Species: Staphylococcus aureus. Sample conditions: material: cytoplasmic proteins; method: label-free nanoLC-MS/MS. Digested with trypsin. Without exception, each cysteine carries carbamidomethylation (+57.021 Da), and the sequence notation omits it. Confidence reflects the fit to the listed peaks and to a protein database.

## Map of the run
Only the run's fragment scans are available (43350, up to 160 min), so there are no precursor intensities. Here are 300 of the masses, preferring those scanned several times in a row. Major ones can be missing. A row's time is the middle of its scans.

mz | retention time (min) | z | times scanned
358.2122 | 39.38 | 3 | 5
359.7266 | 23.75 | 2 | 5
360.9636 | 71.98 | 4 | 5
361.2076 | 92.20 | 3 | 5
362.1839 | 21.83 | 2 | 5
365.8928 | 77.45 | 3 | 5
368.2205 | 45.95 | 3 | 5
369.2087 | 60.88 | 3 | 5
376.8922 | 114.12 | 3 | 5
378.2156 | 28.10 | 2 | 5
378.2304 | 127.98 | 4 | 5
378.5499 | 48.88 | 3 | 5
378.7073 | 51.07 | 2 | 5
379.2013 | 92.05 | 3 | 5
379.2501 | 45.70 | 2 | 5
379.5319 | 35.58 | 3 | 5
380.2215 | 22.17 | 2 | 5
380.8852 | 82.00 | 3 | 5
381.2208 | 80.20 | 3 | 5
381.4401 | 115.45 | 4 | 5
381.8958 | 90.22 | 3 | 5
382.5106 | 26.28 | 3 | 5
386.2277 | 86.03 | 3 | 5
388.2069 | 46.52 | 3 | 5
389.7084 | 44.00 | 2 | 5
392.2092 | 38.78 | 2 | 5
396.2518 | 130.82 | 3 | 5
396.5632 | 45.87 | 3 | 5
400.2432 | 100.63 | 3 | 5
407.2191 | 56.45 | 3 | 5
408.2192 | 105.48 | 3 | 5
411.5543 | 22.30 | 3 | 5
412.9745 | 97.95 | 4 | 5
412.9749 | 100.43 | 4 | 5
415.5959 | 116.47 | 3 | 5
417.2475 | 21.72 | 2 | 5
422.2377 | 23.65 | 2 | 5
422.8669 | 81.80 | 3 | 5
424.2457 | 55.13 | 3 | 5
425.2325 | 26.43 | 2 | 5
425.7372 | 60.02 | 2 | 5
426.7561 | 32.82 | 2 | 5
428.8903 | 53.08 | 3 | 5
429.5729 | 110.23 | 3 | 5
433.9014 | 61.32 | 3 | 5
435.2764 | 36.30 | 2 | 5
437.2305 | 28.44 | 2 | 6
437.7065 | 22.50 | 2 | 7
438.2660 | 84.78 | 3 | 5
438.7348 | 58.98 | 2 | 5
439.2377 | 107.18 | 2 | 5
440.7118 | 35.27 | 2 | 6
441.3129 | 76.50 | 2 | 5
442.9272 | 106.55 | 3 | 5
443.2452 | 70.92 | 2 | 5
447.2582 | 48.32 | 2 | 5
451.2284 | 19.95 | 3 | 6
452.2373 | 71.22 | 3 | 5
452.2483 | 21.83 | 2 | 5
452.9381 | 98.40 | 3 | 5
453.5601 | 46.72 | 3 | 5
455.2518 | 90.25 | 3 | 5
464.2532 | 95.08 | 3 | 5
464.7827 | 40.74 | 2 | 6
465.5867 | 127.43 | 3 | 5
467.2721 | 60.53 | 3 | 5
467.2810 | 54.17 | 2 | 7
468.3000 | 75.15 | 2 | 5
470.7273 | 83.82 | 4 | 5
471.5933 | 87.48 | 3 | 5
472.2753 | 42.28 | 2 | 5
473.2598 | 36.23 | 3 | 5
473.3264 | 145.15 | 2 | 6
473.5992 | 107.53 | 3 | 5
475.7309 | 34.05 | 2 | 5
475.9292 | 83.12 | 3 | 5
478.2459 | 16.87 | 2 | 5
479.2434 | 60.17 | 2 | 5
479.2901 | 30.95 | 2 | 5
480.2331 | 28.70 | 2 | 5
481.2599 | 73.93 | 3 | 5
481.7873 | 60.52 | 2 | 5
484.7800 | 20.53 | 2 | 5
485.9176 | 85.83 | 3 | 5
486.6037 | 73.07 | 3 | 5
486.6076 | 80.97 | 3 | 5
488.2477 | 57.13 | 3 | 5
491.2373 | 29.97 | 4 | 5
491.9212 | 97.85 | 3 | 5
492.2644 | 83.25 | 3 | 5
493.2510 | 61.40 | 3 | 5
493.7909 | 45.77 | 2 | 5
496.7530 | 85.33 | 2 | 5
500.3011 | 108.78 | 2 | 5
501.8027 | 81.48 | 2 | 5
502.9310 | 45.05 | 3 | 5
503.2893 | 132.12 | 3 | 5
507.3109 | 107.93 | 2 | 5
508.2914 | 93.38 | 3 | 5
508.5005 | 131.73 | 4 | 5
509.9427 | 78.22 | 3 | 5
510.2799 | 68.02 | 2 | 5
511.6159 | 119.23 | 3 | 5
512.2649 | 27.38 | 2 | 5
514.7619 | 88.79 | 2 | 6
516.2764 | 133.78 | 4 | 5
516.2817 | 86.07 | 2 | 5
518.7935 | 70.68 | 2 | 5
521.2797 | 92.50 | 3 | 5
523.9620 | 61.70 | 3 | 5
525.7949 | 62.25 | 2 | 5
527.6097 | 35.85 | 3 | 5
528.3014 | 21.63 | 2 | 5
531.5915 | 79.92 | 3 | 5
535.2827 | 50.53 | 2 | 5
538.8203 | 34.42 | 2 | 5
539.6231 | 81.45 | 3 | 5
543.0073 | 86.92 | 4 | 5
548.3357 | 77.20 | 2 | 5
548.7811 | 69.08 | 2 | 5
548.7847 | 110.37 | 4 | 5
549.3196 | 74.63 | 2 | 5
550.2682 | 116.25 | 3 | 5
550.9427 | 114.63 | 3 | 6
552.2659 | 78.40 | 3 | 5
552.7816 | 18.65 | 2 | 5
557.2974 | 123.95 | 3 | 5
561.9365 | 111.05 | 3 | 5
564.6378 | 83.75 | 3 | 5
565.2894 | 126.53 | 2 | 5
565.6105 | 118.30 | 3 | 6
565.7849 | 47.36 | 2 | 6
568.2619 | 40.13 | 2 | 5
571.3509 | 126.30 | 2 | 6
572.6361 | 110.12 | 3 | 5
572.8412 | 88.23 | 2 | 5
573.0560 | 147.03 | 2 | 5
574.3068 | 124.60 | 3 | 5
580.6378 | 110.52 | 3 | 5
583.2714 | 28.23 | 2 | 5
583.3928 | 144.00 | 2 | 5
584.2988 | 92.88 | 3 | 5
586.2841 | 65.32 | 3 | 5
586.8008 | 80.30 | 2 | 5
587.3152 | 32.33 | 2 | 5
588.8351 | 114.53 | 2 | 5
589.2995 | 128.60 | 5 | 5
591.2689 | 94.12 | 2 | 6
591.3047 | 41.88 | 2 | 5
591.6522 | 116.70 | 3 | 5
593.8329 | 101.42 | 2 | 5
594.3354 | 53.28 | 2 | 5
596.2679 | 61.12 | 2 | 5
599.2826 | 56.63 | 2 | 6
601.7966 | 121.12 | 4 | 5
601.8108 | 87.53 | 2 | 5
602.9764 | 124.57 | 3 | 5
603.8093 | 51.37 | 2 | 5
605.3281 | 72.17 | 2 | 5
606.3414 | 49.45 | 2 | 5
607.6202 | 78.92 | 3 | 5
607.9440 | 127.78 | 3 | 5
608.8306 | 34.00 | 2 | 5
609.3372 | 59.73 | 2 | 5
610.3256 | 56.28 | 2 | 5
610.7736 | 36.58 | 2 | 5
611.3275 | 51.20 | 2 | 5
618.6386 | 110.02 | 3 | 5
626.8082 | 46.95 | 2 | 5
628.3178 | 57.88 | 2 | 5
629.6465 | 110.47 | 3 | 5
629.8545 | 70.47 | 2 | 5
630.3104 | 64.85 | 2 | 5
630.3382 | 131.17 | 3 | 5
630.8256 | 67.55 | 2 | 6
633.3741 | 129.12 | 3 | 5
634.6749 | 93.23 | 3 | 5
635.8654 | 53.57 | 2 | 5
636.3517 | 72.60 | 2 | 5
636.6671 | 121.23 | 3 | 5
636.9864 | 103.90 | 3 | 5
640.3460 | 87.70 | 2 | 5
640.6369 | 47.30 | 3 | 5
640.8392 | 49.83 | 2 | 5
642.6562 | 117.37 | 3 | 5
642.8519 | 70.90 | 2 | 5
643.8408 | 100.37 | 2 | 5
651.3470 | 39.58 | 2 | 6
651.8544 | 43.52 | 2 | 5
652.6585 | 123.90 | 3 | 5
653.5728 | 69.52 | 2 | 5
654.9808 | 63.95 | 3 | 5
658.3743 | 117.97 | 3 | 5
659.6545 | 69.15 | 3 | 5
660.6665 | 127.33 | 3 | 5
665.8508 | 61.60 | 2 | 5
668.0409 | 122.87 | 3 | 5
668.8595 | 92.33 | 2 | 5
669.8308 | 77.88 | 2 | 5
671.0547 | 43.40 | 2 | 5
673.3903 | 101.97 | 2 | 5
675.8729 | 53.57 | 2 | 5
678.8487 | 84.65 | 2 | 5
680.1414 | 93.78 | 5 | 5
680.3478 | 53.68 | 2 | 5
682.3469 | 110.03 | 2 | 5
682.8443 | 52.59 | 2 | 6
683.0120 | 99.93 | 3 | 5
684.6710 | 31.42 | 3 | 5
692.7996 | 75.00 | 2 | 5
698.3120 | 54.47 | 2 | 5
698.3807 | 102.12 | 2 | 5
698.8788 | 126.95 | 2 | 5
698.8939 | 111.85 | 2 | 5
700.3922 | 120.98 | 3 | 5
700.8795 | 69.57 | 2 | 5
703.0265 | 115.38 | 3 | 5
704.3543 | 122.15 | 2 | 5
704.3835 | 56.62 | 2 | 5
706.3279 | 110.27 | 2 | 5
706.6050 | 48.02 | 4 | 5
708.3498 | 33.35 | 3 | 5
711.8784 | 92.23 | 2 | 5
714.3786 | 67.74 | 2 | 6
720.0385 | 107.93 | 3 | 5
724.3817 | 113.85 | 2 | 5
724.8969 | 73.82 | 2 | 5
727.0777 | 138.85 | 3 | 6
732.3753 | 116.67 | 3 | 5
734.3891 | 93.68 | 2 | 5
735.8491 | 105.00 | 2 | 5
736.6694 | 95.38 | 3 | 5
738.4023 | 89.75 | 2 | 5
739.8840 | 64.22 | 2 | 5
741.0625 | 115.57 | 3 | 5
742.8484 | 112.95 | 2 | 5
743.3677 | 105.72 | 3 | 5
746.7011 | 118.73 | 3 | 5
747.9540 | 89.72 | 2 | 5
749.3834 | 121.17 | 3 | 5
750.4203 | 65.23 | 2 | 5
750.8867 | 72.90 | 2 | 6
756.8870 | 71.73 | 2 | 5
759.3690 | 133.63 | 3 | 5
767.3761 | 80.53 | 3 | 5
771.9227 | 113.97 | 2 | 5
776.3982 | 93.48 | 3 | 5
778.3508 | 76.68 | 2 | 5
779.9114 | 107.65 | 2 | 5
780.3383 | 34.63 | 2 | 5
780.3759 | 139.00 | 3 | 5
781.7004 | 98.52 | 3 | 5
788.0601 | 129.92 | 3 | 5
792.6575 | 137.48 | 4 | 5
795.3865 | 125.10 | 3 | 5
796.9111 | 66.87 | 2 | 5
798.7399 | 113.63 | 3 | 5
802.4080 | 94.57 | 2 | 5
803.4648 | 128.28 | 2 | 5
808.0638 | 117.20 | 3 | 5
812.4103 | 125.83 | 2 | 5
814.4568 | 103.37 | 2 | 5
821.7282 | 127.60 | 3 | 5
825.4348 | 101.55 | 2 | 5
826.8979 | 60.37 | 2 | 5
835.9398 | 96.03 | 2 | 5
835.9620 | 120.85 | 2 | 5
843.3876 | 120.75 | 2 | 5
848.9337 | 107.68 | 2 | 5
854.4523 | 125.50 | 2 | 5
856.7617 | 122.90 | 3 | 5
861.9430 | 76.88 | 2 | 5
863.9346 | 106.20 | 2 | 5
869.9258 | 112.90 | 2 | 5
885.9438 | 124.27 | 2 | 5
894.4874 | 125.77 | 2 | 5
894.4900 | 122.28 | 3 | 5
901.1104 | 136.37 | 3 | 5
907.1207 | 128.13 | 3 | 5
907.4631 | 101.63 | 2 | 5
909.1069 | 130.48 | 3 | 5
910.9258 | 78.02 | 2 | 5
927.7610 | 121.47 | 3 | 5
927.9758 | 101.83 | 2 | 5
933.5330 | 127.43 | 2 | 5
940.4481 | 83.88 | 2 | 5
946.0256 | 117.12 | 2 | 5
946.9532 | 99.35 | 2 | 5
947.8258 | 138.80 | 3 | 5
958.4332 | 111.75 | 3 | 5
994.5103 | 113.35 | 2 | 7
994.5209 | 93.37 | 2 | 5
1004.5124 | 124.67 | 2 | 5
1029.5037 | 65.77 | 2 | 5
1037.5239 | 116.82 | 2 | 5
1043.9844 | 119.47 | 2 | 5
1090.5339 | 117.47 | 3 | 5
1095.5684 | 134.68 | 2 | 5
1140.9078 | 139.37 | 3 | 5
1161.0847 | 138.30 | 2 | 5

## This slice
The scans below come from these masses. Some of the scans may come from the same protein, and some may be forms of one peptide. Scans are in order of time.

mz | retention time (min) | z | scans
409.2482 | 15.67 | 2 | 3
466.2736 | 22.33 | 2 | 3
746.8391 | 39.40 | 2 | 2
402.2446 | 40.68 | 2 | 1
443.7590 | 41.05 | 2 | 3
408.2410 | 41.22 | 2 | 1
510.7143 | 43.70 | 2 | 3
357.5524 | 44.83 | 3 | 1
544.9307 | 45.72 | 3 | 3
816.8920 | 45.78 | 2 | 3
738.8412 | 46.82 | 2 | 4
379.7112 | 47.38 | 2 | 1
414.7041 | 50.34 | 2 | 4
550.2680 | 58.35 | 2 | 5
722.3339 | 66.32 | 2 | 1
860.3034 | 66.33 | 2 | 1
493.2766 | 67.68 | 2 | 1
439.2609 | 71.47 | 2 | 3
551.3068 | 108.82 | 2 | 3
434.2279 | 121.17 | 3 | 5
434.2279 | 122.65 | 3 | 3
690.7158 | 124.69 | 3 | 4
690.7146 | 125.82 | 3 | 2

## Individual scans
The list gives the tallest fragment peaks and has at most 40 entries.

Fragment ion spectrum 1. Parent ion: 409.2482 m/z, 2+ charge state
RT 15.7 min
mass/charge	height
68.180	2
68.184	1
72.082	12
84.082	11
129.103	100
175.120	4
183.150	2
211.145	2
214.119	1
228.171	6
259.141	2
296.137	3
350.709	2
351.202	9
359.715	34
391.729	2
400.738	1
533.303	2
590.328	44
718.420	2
Best match: VKGGTVTR
Estimated probability: 99%
Matched peaks: 72.082 = imm(V); 84.082 = imm(K-NH3); 175.120 = y1; 211.145 = b2-NH3; 228.171 = b2; 259.141 = y2-NH3; 350.709 = y7-H2O(2+); 351.202 = y7-NH3(2+); 359.715 = y7(2+); 400.738 = parent-NH3(2+); 533.303 = y5; 590.328 = y6; 718.420 = y7

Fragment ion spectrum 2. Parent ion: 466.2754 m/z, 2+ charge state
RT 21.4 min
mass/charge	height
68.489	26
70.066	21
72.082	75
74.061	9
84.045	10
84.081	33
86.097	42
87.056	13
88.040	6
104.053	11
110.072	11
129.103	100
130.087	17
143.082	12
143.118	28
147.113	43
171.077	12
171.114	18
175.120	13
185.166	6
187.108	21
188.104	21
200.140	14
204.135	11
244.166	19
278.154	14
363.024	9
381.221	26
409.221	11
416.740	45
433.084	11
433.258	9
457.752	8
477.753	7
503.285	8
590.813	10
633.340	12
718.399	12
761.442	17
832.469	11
Best match: VAKQQVMK
Estimated probability: 99%
Matched peaks: 72.082 = imm(V); 84.045 = imm(Q-NH3); 84.081 = imm(K-NH3); 104.053 = imm(M); 129.103 = y1-H2O; 130.087 = y1-NH3; 143.118 = a2; 147.113 = y1; 171.114 = b2; 200.140 = internal AK; 278.154 = y2; 381.221 = y6(2+); 416.740 = y7(2+); 633.340 = y5; 761.442 = y6; 832.469 = y7

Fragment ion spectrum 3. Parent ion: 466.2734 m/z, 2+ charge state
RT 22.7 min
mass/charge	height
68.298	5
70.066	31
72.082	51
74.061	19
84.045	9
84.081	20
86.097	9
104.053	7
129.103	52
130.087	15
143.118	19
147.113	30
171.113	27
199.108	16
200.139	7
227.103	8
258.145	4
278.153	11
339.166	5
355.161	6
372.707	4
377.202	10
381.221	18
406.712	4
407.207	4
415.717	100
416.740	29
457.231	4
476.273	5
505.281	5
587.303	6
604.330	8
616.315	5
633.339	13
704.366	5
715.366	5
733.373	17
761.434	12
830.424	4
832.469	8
The same precursor as scan 2. The peaks in common include scan 2's b2, y1, y2, y5, y6, y6(2+), y7 and y7(2+).
Best match: VAKQQVMK
Estimated probability: 99%
Matched peaks: 72.082 = imm(V); 84.045 = imm(Q-NH3); 84.081 = imm(K-NH3); 104.053 = imm(M); 129.103 = y1-H2O; 130.087 = y1-NH3; 143.118 = a2; 147.113 = y1; 171.113 = b2; 200.139 = internal AK; 278.153 = y2; 372.707 = y6-NH3(2+); 381.221 = y6(2+); 416.740 = y7(2+); 505.281 = y4; 616.315 = y5-NH3; 633.339 = y5; 761.434 = y6; 832.469 = y7
Likely co-fragmented peptide: TPEQVTEK [z=2] - 199.108 = b2; 377.202 = y3; 476.273 = y4; 604.330 = y5; 733.373 = y6; 830.424 = y7

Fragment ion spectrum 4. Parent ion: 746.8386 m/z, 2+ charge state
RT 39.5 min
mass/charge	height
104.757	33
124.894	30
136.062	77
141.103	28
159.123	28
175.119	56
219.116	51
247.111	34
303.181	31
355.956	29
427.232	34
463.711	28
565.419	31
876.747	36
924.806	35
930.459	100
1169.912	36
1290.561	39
Best match: M(ox)VDSNPTQTAEQR
Estimated probability: 90%
Matched peaks: 175.119 = y1; 219.116 = a2; 247.111 = b2; 303.181 = y2; 930.459 = y8

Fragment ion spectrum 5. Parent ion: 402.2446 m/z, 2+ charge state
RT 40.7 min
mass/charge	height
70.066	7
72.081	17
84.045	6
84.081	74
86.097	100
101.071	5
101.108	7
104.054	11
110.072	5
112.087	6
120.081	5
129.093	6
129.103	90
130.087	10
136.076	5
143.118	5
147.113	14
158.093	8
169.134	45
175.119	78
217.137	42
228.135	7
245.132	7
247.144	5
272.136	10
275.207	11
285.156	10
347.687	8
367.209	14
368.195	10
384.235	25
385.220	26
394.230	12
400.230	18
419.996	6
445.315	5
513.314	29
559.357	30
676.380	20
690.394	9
Best match: LMNGLKK
Estimated probability: 99%
Matched peaks: 84.081 = imm(K-NH3); 86.097 = imm(L/I); 101.108 = imm(K); 104.054 = imm(M); 129.103 = y1-H2O; 130.087 = y1-NH3; 147.113 = y1; 217.137 = a2; 245.132 = b2; 275.207 = y2; 285.156 = internal NGL; 445.315 = y4; 559.357 = y5; 690.394 = y6

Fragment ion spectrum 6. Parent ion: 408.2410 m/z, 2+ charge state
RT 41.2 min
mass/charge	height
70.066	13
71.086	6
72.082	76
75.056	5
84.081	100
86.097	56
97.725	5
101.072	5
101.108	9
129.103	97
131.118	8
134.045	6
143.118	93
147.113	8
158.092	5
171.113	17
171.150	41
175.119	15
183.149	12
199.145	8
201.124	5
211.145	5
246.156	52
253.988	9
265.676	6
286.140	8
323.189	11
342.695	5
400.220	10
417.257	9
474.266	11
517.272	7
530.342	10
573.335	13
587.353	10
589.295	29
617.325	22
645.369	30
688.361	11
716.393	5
Best match: GIDINRK
Estimated probability: 50%
Matched peaks: 84.081 = imm(K-NH3); 86.097 = imm(L/I); 101.108 = imm(K); 129.103 = y1-H2O; 143.118 = a2; 147.113 = y1; 171.113 = b2; 265.676 = y4(2+); 286.140 = b3; 323.189 = y5(2+); 417.257 = y3; 530.342 = y4; 645.369 = y5

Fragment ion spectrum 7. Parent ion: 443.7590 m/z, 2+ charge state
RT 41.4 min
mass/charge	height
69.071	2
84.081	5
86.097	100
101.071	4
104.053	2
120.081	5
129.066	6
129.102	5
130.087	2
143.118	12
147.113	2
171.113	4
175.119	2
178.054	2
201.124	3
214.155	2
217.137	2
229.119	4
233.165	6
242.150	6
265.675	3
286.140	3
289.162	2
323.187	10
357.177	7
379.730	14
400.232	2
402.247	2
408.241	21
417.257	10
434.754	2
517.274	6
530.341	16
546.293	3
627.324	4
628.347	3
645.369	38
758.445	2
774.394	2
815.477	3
Best match: AGIDINRK
Estimated probability: 99%
Matched peaks: 84.081 = imm(K-NH3); 86.097 = imm(L/I); 101.071 = a2; 129.066 = b2; 129.102 = y1-H2O; 130.087 = y1-NH3; 143.118 = internal GI-CO; 147.113 = y1; 171.113 = internal GI; 201.124 = internal ID-CO; 214.155 = a3; 229.119 = internal ID; 242.150 = b3; 265.675 = y4(2+); 286.140 = internal GID; 323.187 = y5(2+); 357.177 = b4; 379.730 = y6(2+); 400.232 = y3-NH3; 408.241 = y7(2+); 417.257 = y3; 434.754 = parent-H2O(2+); 530.341 = y4; 628.347 = y5-NH3; 645.369 = y5; 758.445 = y6; 815.477 = y7

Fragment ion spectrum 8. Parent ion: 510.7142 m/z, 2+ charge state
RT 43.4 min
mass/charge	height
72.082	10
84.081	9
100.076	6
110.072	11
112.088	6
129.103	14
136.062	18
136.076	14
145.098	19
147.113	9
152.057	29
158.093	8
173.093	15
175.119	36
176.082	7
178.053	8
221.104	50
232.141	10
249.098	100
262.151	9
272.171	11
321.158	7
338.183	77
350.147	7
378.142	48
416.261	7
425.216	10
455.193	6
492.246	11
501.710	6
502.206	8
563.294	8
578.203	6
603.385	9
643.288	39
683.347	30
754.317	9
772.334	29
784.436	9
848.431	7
Best match: (pyro)-QHEMSYSR
Estimated probability: 99%
Matched peaks: 110.072 = imm(H); 112.088 = imm(R-NH3); 136.076 = imm(Y); 158.093 = y1-NH3; 175.119 = y1; 221.104 = a2; 249.098 = b2; 262.151 = y2; 350.147 = a3; 378.142 = b3; 425.216 = y3; 501.710 = parent-H2O(2+); 502.206 = parent-NH3(2+); 578.203 = b5-H2O; 643.288 = y5; 754.317 = y6-H2O; 772.334 = y6

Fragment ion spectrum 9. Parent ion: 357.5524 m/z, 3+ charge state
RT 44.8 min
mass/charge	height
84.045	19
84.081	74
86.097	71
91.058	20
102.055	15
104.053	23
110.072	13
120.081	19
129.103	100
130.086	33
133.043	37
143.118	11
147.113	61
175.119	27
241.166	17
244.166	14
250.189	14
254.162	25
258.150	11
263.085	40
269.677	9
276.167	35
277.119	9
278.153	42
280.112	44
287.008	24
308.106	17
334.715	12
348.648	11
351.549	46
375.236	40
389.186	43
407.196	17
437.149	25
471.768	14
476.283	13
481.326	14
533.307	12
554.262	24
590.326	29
Against scan 1, this peptide measures about 253.15 Da heavier. The peaks in common include scan 1's y1, y5 and y6. Moved by the same mass: scan 1's b2 to 481.326 (b4 here).
Best match: PRVKGGTVTR
Estimated probability: 99%
Matched peaks: 84.081 = imm(K-NH3); 175.119 = y1; 241.166 = b4(2+); 254.162 = b2; 258.150 = y5-H2O(2+); 269.677 = b5(2+); 276.167 = y2; 351.549 = parent-H2O(3+); 375.236 = y3; 476.283 = y4; 481.326 = b4; 533.307 = y5; 590.326 = y6

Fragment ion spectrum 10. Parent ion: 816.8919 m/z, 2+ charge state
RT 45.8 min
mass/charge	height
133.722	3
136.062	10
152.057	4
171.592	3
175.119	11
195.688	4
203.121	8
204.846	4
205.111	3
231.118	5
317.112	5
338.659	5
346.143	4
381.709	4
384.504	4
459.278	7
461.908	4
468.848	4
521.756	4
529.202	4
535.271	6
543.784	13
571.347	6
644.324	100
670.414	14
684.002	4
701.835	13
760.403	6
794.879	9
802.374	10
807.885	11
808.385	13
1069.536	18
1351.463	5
Best match: MVDSNPTQTAEQRR
Estimated probability: 90%
Matched peaks: 175.119 = y1; 203.121 = a2; 231.118 = b2; 317.112 = internal DSN; 346.143 = b3; 459.278 = y3; 529.202 = b5-H2O; 535.271 = y9-NH3(2+); 543.784 = y9(2+); 644.324 = y11(2+); 701.835 = y12(2+); 760.403 = y6; 807.885 = parent-H2O(2+); 808.385 = parent-NH3(2+); 1069.536 = y9-NH3

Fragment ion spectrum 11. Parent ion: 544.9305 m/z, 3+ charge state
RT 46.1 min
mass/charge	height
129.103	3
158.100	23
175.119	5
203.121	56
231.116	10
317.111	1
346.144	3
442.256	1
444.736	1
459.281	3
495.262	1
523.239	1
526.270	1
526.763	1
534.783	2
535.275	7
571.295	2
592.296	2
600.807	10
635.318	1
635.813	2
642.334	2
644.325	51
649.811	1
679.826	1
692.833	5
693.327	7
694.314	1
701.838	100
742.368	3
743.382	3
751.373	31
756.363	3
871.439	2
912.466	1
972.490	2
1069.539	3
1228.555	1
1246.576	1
Same neutral mass as scan 10, in a different charge state and at about the same time. Shared peaks include scan 10's b2, b3, y1, y3, y11(2+) and y12(2+).
Best match: MVDSNPTQTAEQRR
Estimated probability: 99%
Matched peaks: 175.119 = y1; 203.121 = a2; 231.116 = b2; 317.111 = internal DSN; 346.144 = b3; 442.256 = y3-NH3; 444.736 = y7(2+); 459.281 = y3; 495.262 = y8(2+); 534.783 = y9-H2O(2+); 535.275 = y9-NH3(2+); 571.295 = y4-NH3; 592.296 = y10-NH3(2+); 600.807 = y10(2+); 635.318 = y11-H2O(2+); 635.813 = y11-NH3(2+); 642.334 = y5-NH3; 644.325 = y11(2+); 692.833 = y12-H2O(2+); 693.327 = y12-NH3(2+); 701.838 = y12(2+); 742.368 = y13-H2O(2+); 743.382 = y6-NH3; 751.373 = y13(2+); 871.439 = y7-NH3; 972.490 = y8-NH3; 1069.539 = y9-NH3

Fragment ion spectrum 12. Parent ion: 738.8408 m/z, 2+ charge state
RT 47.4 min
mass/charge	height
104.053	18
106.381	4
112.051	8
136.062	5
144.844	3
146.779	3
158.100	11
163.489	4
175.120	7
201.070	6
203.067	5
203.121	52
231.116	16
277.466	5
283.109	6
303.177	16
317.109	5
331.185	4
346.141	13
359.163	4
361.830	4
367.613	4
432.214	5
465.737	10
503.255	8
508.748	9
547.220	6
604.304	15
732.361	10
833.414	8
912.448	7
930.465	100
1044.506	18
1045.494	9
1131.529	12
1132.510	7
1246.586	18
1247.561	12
Compared with scan 4, this peptide measures about 16.00 Da lighter. Recurring here: that scan's y1, y2 and y8. Moved by the same mass: that scan's b2 to 231.116.
Best match: MVDSNPTQTAEQR
Estimated probability: 99%
Matched peaks: 104.053 = imm(M); 175.120 = y1; 203.067 = internal DS; 203.121 = a2; 231.116 = b2; 303.177 = y2; 317.109 = internal DSN; 346.141 = b3; 432.214 = y3; 465.737 = y8(2+); 503.255 = y4; 547.220 = b5; 604.304 = y5; 732.361 = y6; 833.414 = y7; 912.448 = y8-H2O; 930.465 = y8; 1044.506 = y9; 1131.529 = y10; 1246.586 = y11

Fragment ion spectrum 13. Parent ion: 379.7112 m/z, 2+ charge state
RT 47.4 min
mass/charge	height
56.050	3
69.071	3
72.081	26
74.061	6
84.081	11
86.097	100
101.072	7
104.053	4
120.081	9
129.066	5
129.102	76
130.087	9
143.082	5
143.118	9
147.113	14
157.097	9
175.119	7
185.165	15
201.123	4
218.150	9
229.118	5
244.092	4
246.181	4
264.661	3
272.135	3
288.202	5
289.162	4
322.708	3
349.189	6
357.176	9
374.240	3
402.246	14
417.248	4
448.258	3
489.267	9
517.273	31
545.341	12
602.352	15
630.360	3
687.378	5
Compared with scan 7, this peptide measures about 128.10 Da lighter. Shared peaks include scan 7's b2 and b4. Shifted by that mass: that scan's y3 to 289.162 (y2 here), y4 to 402.246 (y3 here), y5 to 517.273 (y4 here), y6 to 630.360 (y5 here), y7 to 687.378 (y6 here).
Best match: AGIDINR
Estimated probability: 99%
Matched peaks: 86.097 = imm(L/I); 101.072 = a2; 129.066 = b2; 175.119 = y1; 272.135 = y2-NH3; 289.162 = y2; 357.176 = b4; 402.246 = y3; 517.273 = y4; 630.360 = y5; 687.378 = y6

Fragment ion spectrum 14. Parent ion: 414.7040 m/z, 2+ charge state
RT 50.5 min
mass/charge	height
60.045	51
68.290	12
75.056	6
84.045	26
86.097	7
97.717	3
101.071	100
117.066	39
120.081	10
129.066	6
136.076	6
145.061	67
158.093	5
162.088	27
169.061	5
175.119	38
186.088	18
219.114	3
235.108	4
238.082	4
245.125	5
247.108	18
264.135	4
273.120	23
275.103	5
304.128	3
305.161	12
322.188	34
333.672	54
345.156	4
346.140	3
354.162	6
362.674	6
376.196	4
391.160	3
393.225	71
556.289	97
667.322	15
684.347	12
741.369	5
Best match: SGQYAFR
Estimated probability: 99%
Matched peaks: 60.045 = a1; 84.045 = imm(Q-NH3); 101.071 = imm(Q); 117.066 = a2; 120.081 = imm(F); 136.076 = imm(Y); 145.061 = b2; 158.093 = y1-NH3; 175.119 = y1; 186.088 = internal GQ; 219.114 = internal AF; 235.108 = internal YA; 245.125 = a3; 273.120 = b3; 305.161 = y2-NH3; 322.188 = y2; 362.674 = y6-NH3(2+); 376.196 = y3-NH3; 393.225 = y3; 556.289 = y4; 667.322 = y5-NH3; 684.347 = y5; 741.369 = y6

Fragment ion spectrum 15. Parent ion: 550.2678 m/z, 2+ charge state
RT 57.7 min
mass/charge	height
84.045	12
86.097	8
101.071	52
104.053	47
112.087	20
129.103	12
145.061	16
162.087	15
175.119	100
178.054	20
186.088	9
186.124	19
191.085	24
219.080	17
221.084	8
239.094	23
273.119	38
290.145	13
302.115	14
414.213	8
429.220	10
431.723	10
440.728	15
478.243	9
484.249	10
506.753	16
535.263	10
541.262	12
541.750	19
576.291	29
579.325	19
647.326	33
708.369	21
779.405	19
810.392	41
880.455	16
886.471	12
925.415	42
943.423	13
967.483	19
Compared with scan 14, this peptide measures about 271.13 Da heavier. Shared peaks include that scan's b2, b3 and y1.
Best match: SGQYAFRDR
Estimated probability: 99%
Matched peaks: 84.045 = imm(Q-NH3); 101.071 = imm(Q); 112.087 = imm(R-NH3); 145.061 = b2; 175.119 = y1; 186.088 = internal GQ; 273.119 = b3; 290.145 = y2; 414.213 = y6(2+); 429.220 = y3-NH3; 478.243 = y7(2+); 506.753 = y8(2+); 541.262 = parent-H2O(2+); 541.750 = parent-NH3(2+); 576.291 = y4-NH3; 647.326 = y5-NH3; 810.392 = b7; 925.415 = b8

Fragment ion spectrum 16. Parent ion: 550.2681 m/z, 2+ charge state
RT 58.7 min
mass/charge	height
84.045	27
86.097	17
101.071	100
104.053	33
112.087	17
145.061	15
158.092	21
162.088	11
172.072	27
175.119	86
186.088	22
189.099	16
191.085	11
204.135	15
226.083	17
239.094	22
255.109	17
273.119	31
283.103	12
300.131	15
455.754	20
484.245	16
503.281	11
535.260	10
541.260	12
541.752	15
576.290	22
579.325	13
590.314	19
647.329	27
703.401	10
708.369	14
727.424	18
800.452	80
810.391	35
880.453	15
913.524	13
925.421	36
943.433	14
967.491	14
The same precursor as scan 15. Shared peaks include that scan's b2, b3, b7, b8 and y1.
Best match: SGQYAFRDR
Estimated probability: 99%
Matched peaks: 84.045 = imm(Q-NH3); 101.071 = imm(Q); 112.087 = imm(R-NH3); 145.061 = b2; 158.092 = y1-NH3; 175.119 = y1; 255.109 = b3-H2O; 273.119 = b3; 541.260 = parent-H2O(2+); 541.752 = parent-NH3(2+); 576.290 = y4-NH3; 647.329 = y5-NH3; 810.391 = b7; 925.421 = b8

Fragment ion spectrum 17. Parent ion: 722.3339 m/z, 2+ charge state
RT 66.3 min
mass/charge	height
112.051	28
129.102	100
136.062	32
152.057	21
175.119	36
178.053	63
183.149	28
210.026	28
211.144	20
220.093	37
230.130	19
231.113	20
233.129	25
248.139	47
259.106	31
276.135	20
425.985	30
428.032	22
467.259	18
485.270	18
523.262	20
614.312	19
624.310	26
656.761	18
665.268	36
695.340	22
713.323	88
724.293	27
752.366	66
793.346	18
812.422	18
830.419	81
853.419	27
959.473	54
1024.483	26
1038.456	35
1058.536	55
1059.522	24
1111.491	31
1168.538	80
Best match: QFGSGNTGATNSFR
Estimated probability: 99%
Matched peaks: 175.119 = y1; 248.139 = a2; 259.106 = b2-NH3; 276.135 = b2; 523.262 = y4; 624.310 = y5; 695.340 = y6; 713.323 = parent-H2O(2+); 752.366 = y7; 853.419 = y8; 1024.483 = y10; 1111.491 = y11; 1168.538 = y12

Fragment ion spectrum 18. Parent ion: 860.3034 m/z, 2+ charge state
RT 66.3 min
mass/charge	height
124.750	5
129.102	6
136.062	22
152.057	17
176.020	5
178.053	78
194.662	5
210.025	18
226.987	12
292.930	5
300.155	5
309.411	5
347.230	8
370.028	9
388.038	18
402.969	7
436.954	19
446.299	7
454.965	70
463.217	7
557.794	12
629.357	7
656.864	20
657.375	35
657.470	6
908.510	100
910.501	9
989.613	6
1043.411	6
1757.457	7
Best match: no confident match

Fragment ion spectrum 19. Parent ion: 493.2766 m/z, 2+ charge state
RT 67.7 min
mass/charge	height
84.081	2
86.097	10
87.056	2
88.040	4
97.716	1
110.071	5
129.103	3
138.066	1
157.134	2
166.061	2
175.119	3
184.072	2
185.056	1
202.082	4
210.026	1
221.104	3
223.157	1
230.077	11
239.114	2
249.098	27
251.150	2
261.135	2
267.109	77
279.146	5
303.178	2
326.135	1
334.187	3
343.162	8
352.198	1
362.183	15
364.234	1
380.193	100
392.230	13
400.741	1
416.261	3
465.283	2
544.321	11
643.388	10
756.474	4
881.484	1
Best match: NDLVQLQR
Estimated probability: 99%
Matched peaks: 86.097 = imm(L/I); 87.056 = a1; 88.040 = imm(D); 175.119 = y1; 202.082 = a2; 230.077 = b2; 303.178 = y2; 326.135 = b3-NH3; 343.162 = b3; 416.261 = y3; 544.321 = y4; 643.388 = y5; 756.474 = y6

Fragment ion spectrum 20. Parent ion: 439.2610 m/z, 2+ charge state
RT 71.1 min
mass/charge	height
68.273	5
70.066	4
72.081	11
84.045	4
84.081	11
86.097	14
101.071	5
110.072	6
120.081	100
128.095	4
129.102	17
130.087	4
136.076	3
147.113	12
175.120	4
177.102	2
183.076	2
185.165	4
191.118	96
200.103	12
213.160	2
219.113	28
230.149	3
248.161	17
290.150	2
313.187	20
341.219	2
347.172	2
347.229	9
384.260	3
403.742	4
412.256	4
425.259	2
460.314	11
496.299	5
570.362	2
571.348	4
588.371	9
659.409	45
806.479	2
Best match: AFAQLVTK
Estimated probability: 99%
Matched peaks: 72.081 = imm(V); 84.045 = imm(Q-NH3); 84.081 = imm(K-NH3); 86.097 = imm(L/I); 101.071 = imm(Q); 120.081 = imm(F); 129.102 = y1-H2O; 130.087 = y1-NH3; 147.113 = y1; 185.165 = internal LV-CO; 191.118 = a2; 200.103 = internal AQ; 213.160 = internal LV; 219.113 = b2; 230.149 = y2-H2O; 248.161 = y2; 290.150 = b3; 313.187 = internal AQL; 341.219 = internal QLV; 347.172 = internal FAQ; 347.229 = y3; 403.742 = y7(2+); 412.256 = internal AQLV; 460.314 = y4; 570.362 = y5-H2O; 571.348 = y5-NH3; 588.371 = y5; 659.409 = y6; 806.479 = y7

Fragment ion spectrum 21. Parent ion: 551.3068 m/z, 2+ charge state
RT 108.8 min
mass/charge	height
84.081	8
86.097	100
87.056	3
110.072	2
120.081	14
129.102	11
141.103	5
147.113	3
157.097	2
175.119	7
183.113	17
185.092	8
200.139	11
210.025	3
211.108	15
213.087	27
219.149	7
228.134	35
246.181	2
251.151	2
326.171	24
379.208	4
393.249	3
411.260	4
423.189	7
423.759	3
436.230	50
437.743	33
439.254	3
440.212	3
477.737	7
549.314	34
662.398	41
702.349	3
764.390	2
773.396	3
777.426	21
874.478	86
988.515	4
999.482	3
Best match: INPDLIGGFR
Estimated probability: 99%
Matched peaks: 86.097 = imm(L/I); 87.056 = imm(N); 120.081 = imm(F); 175.119 = y1; 185.092 = internal PD-CO; 200.139 = a2; 211.108 = b2-NH3; 213.087 = internal PD; 228.134 = b2; 326.171 = internal PDL; 379.208 = y3; 423.189 = b4-NH3; 436.230 = y4; 437.743 = y8(2+); 439.254 = internal PDLI; 440.212 = b4; 549.314 = y5; 662.398 = y6; 777.426 = y7; 874.478 = y8; 988.515 = y9

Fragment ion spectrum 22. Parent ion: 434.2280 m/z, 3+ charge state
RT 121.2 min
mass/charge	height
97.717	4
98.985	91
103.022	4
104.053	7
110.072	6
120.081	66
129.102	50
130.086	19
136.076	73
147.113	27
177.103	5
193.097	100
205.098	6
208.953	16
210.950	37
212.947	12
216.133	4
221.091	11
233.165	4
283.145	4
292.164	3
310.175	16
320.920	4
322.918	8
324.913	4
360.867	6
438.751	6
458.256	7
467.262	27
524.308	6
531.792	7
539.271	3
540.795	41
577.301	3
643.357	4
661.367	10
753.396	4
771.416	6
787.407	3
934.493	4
Best match: GYFGSKHTLYK
Estimated probability: 99%
Matched peaks: 110.072 = imm(H); 120.081 = imm(F); 129.102 = y1-H2O; 130.086 = y1-NH3; 136.076 = imm(Y); 147.113 = y1; 177.103 = internal FG-CO; 193.097 = a2; 205.098 = internal FG; 216.133 = internal SK; 221.091 = b2; 292.164 = y2-H2O; 310.175 = y2; 360.867 = y9(3+); 438.751 = y7(2+); 458.256 = y8-H2O(2+); 467.262 = y8(2+); 524.308 = y4; 531.792 = y9-H2O(2+); 540.795 = y9(2+); 643.357 = y5-H2O; 661.367 = y5

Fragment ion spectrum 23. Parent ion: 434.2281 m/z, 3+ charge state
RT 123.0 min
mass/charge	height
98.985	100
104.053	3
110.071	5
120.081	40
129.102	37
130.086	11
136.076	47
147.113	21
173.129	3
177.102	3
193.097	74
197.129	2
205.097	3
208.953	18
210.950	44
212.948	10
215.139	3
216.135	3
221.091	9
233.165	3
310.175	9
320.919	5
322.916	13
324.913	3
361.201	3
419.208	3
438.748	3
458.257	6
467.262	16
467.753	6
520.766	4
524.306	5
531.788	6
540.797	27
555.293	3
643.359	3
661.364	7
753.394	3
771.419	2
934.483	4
The same precursor as scan 22, but 2 min later. The peaks in common include scan 22's b2, y1, y2, y4, y5, y7(2+), y8(2+) and y9(2+).
Best match: GYFGSKHTLYK
Estimated probability: 99%
Matched peaks: 110.071 = imm(H); 120.081 = imm(F); 129.102 = y1-H2O; 130.086 = y1-NH3; 136.076 = imm(Y); 147.113 = y1; 177.102 = internal FG-CO; 193.097 = a2; 197.129 = internal TL-H2O; 205.097 = internal FG; 215.139 = internal TL; 216.135 = internal SK; 221.091 = b2; 310.175 = y2; 438.748 = y7(2+); 458.257 = y8-H2O(2+); 467.262 = y8(2+); 524.306 = y4; 531.788 = y9-H2O(2+); 540.797 = y9(2+); 643.359 = y5-H2O; 661.364 = y5

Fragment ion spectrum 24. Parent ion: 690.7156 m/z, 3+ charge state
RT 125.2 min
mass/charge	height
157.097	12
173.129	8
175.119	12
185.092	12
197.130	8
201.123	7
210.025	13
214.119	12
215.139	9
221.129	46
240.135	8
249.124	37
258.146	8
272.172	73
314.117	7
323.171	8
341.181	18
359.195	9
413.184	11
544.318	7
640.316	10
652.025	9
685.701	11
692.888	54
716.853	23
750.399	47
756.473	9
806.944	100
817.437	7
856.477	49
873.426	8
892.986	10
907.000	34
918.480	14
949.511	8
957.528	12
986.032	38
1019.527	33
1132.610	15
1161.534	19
Compared with scan 19, the neutral mass is about 1084.59 Da heavier. Shared peaks include scan 19's y1, y4 and y6.
Best match: VGTTVLDGSVRNDLVQLQR
Estimated probability: 99%
Matched peaks: 157.097 = b2; 173.129 = internal TV-CO; 175.119 = y1; 201.123 = internal TV; 240.135 = b3-H2O; 258.146 = b3; 341.181 = b4-H2O; 359.195 = b4; 544.318 = y4; 692.888 = y12(2+); 750.399 = y13(2+); 756.473 = y6; 806.944 = y14(2+); 856.477 = y15(2+); 907.000 = y16(2+); 957.528 = y17(2+); 986.032 = y18(2+)

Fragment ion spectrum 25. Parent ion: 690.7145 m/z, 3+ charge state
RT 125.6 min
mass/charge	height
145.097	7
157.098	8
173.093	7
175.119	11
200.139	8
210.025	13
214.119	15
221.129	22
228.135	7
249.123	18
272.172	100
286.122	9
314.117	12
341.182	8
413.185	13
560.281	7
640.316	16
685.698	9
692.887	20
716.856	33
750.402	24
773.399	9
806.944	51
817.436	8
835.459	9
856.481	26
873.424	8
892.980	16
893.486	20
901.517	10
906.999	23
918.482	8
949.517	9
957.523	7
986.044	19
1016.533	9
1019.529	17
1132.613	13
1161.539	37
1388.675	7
The same precursor as scan 24 and at about the same time. The peaks in common include scan 24's y1, y12(2+), y13(2+), y14(2+), y15(2+), y16(2+), y17(2+) and y18(2+).
Best match: VGTTVLDGSVRNDLVQLQR
Estimated probability: 90%
Matched peaks: 157.098 = b2; 175.119 = y1; 341.182 = b4-H2O; 692.887 = y12(2+); 750.402 = y13(2+); 806.944 = y14(2+); 856.481 = y15(2+); 906.999 = y16(2+); 957.523 = y17(2+); 986.044 = y18(2+)

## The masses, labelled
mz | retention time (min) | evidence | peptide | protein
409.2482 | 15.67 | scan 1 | VKGGTVTR | rplT
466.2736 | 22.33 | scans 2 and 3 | VAKQQVMK | rplT
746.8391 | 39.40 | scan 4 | M(ox)VDSNPTQTAEQR | atpH
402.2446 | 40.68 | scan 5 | LMNGLKK | rplT
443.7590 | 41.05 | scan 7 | AGIDINRK | rplT
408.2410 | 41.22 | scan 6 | GIDINRK (only a guess) | rplT, if the peptide is right
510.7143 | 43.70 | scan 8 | (pyro)-QHEMSYSR | rplT
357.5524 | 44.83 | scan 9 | PRVKGGTVTR | rplT
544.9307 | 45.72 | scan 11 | MVDSNPTQTAEQRR | atpH
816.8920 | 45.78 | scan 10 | MVDSNPTQTAEQRR | atpH
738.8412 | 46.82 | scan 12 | MVDSNPTQTAEQR | atpH
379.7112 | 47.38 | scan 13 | AGIDINR | rplT
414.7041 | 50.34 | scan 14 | SGQYAFR | rplT
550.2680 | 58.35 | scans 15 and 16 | SGQYAFRDR | rplT
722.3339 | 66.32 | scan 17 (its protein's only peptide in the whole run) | QFGSGNTGATNSFR | plsY (rests on one peptide)
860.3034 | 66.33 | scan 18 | no label | -
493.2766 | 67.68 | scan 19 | NDLVQLQR | atpH
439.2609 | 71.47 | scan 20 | AFAQLVTK | rplT
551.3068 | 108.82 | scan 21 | INPDLIGGFR | atpH
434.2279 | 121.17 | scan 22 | GYFGSKHTLYK | rplT
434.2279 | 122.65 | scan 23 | GYFGSKHTLYK | rplT
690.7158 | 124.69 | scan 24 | VGTTVLDGSVRNDLVQLQR | atpH
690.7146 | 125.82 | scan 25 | VGTTVLDGSVRNDLVQLQR | atpH

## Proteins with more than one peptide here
- Scans 1, 2, 3, 5, 7, 8, 9, 13, 14, 15, 16, 20, 22 and 23: 11 peptides of Large ribosomal subunit protein bL20 (rplT, P66107). These scans cover residues 2-11, 23-50, 71-93 and 105-112 of its 118 residues. Scan 6 may belong here too.
- Scans 4, 10, 11, 12, 19, 21, 24 and 25: 5 peptides of ATP synthase subunit delta (atpH, P63658). These scans cover residues 45-58, 143-152 and 155-173 of its 179 residues.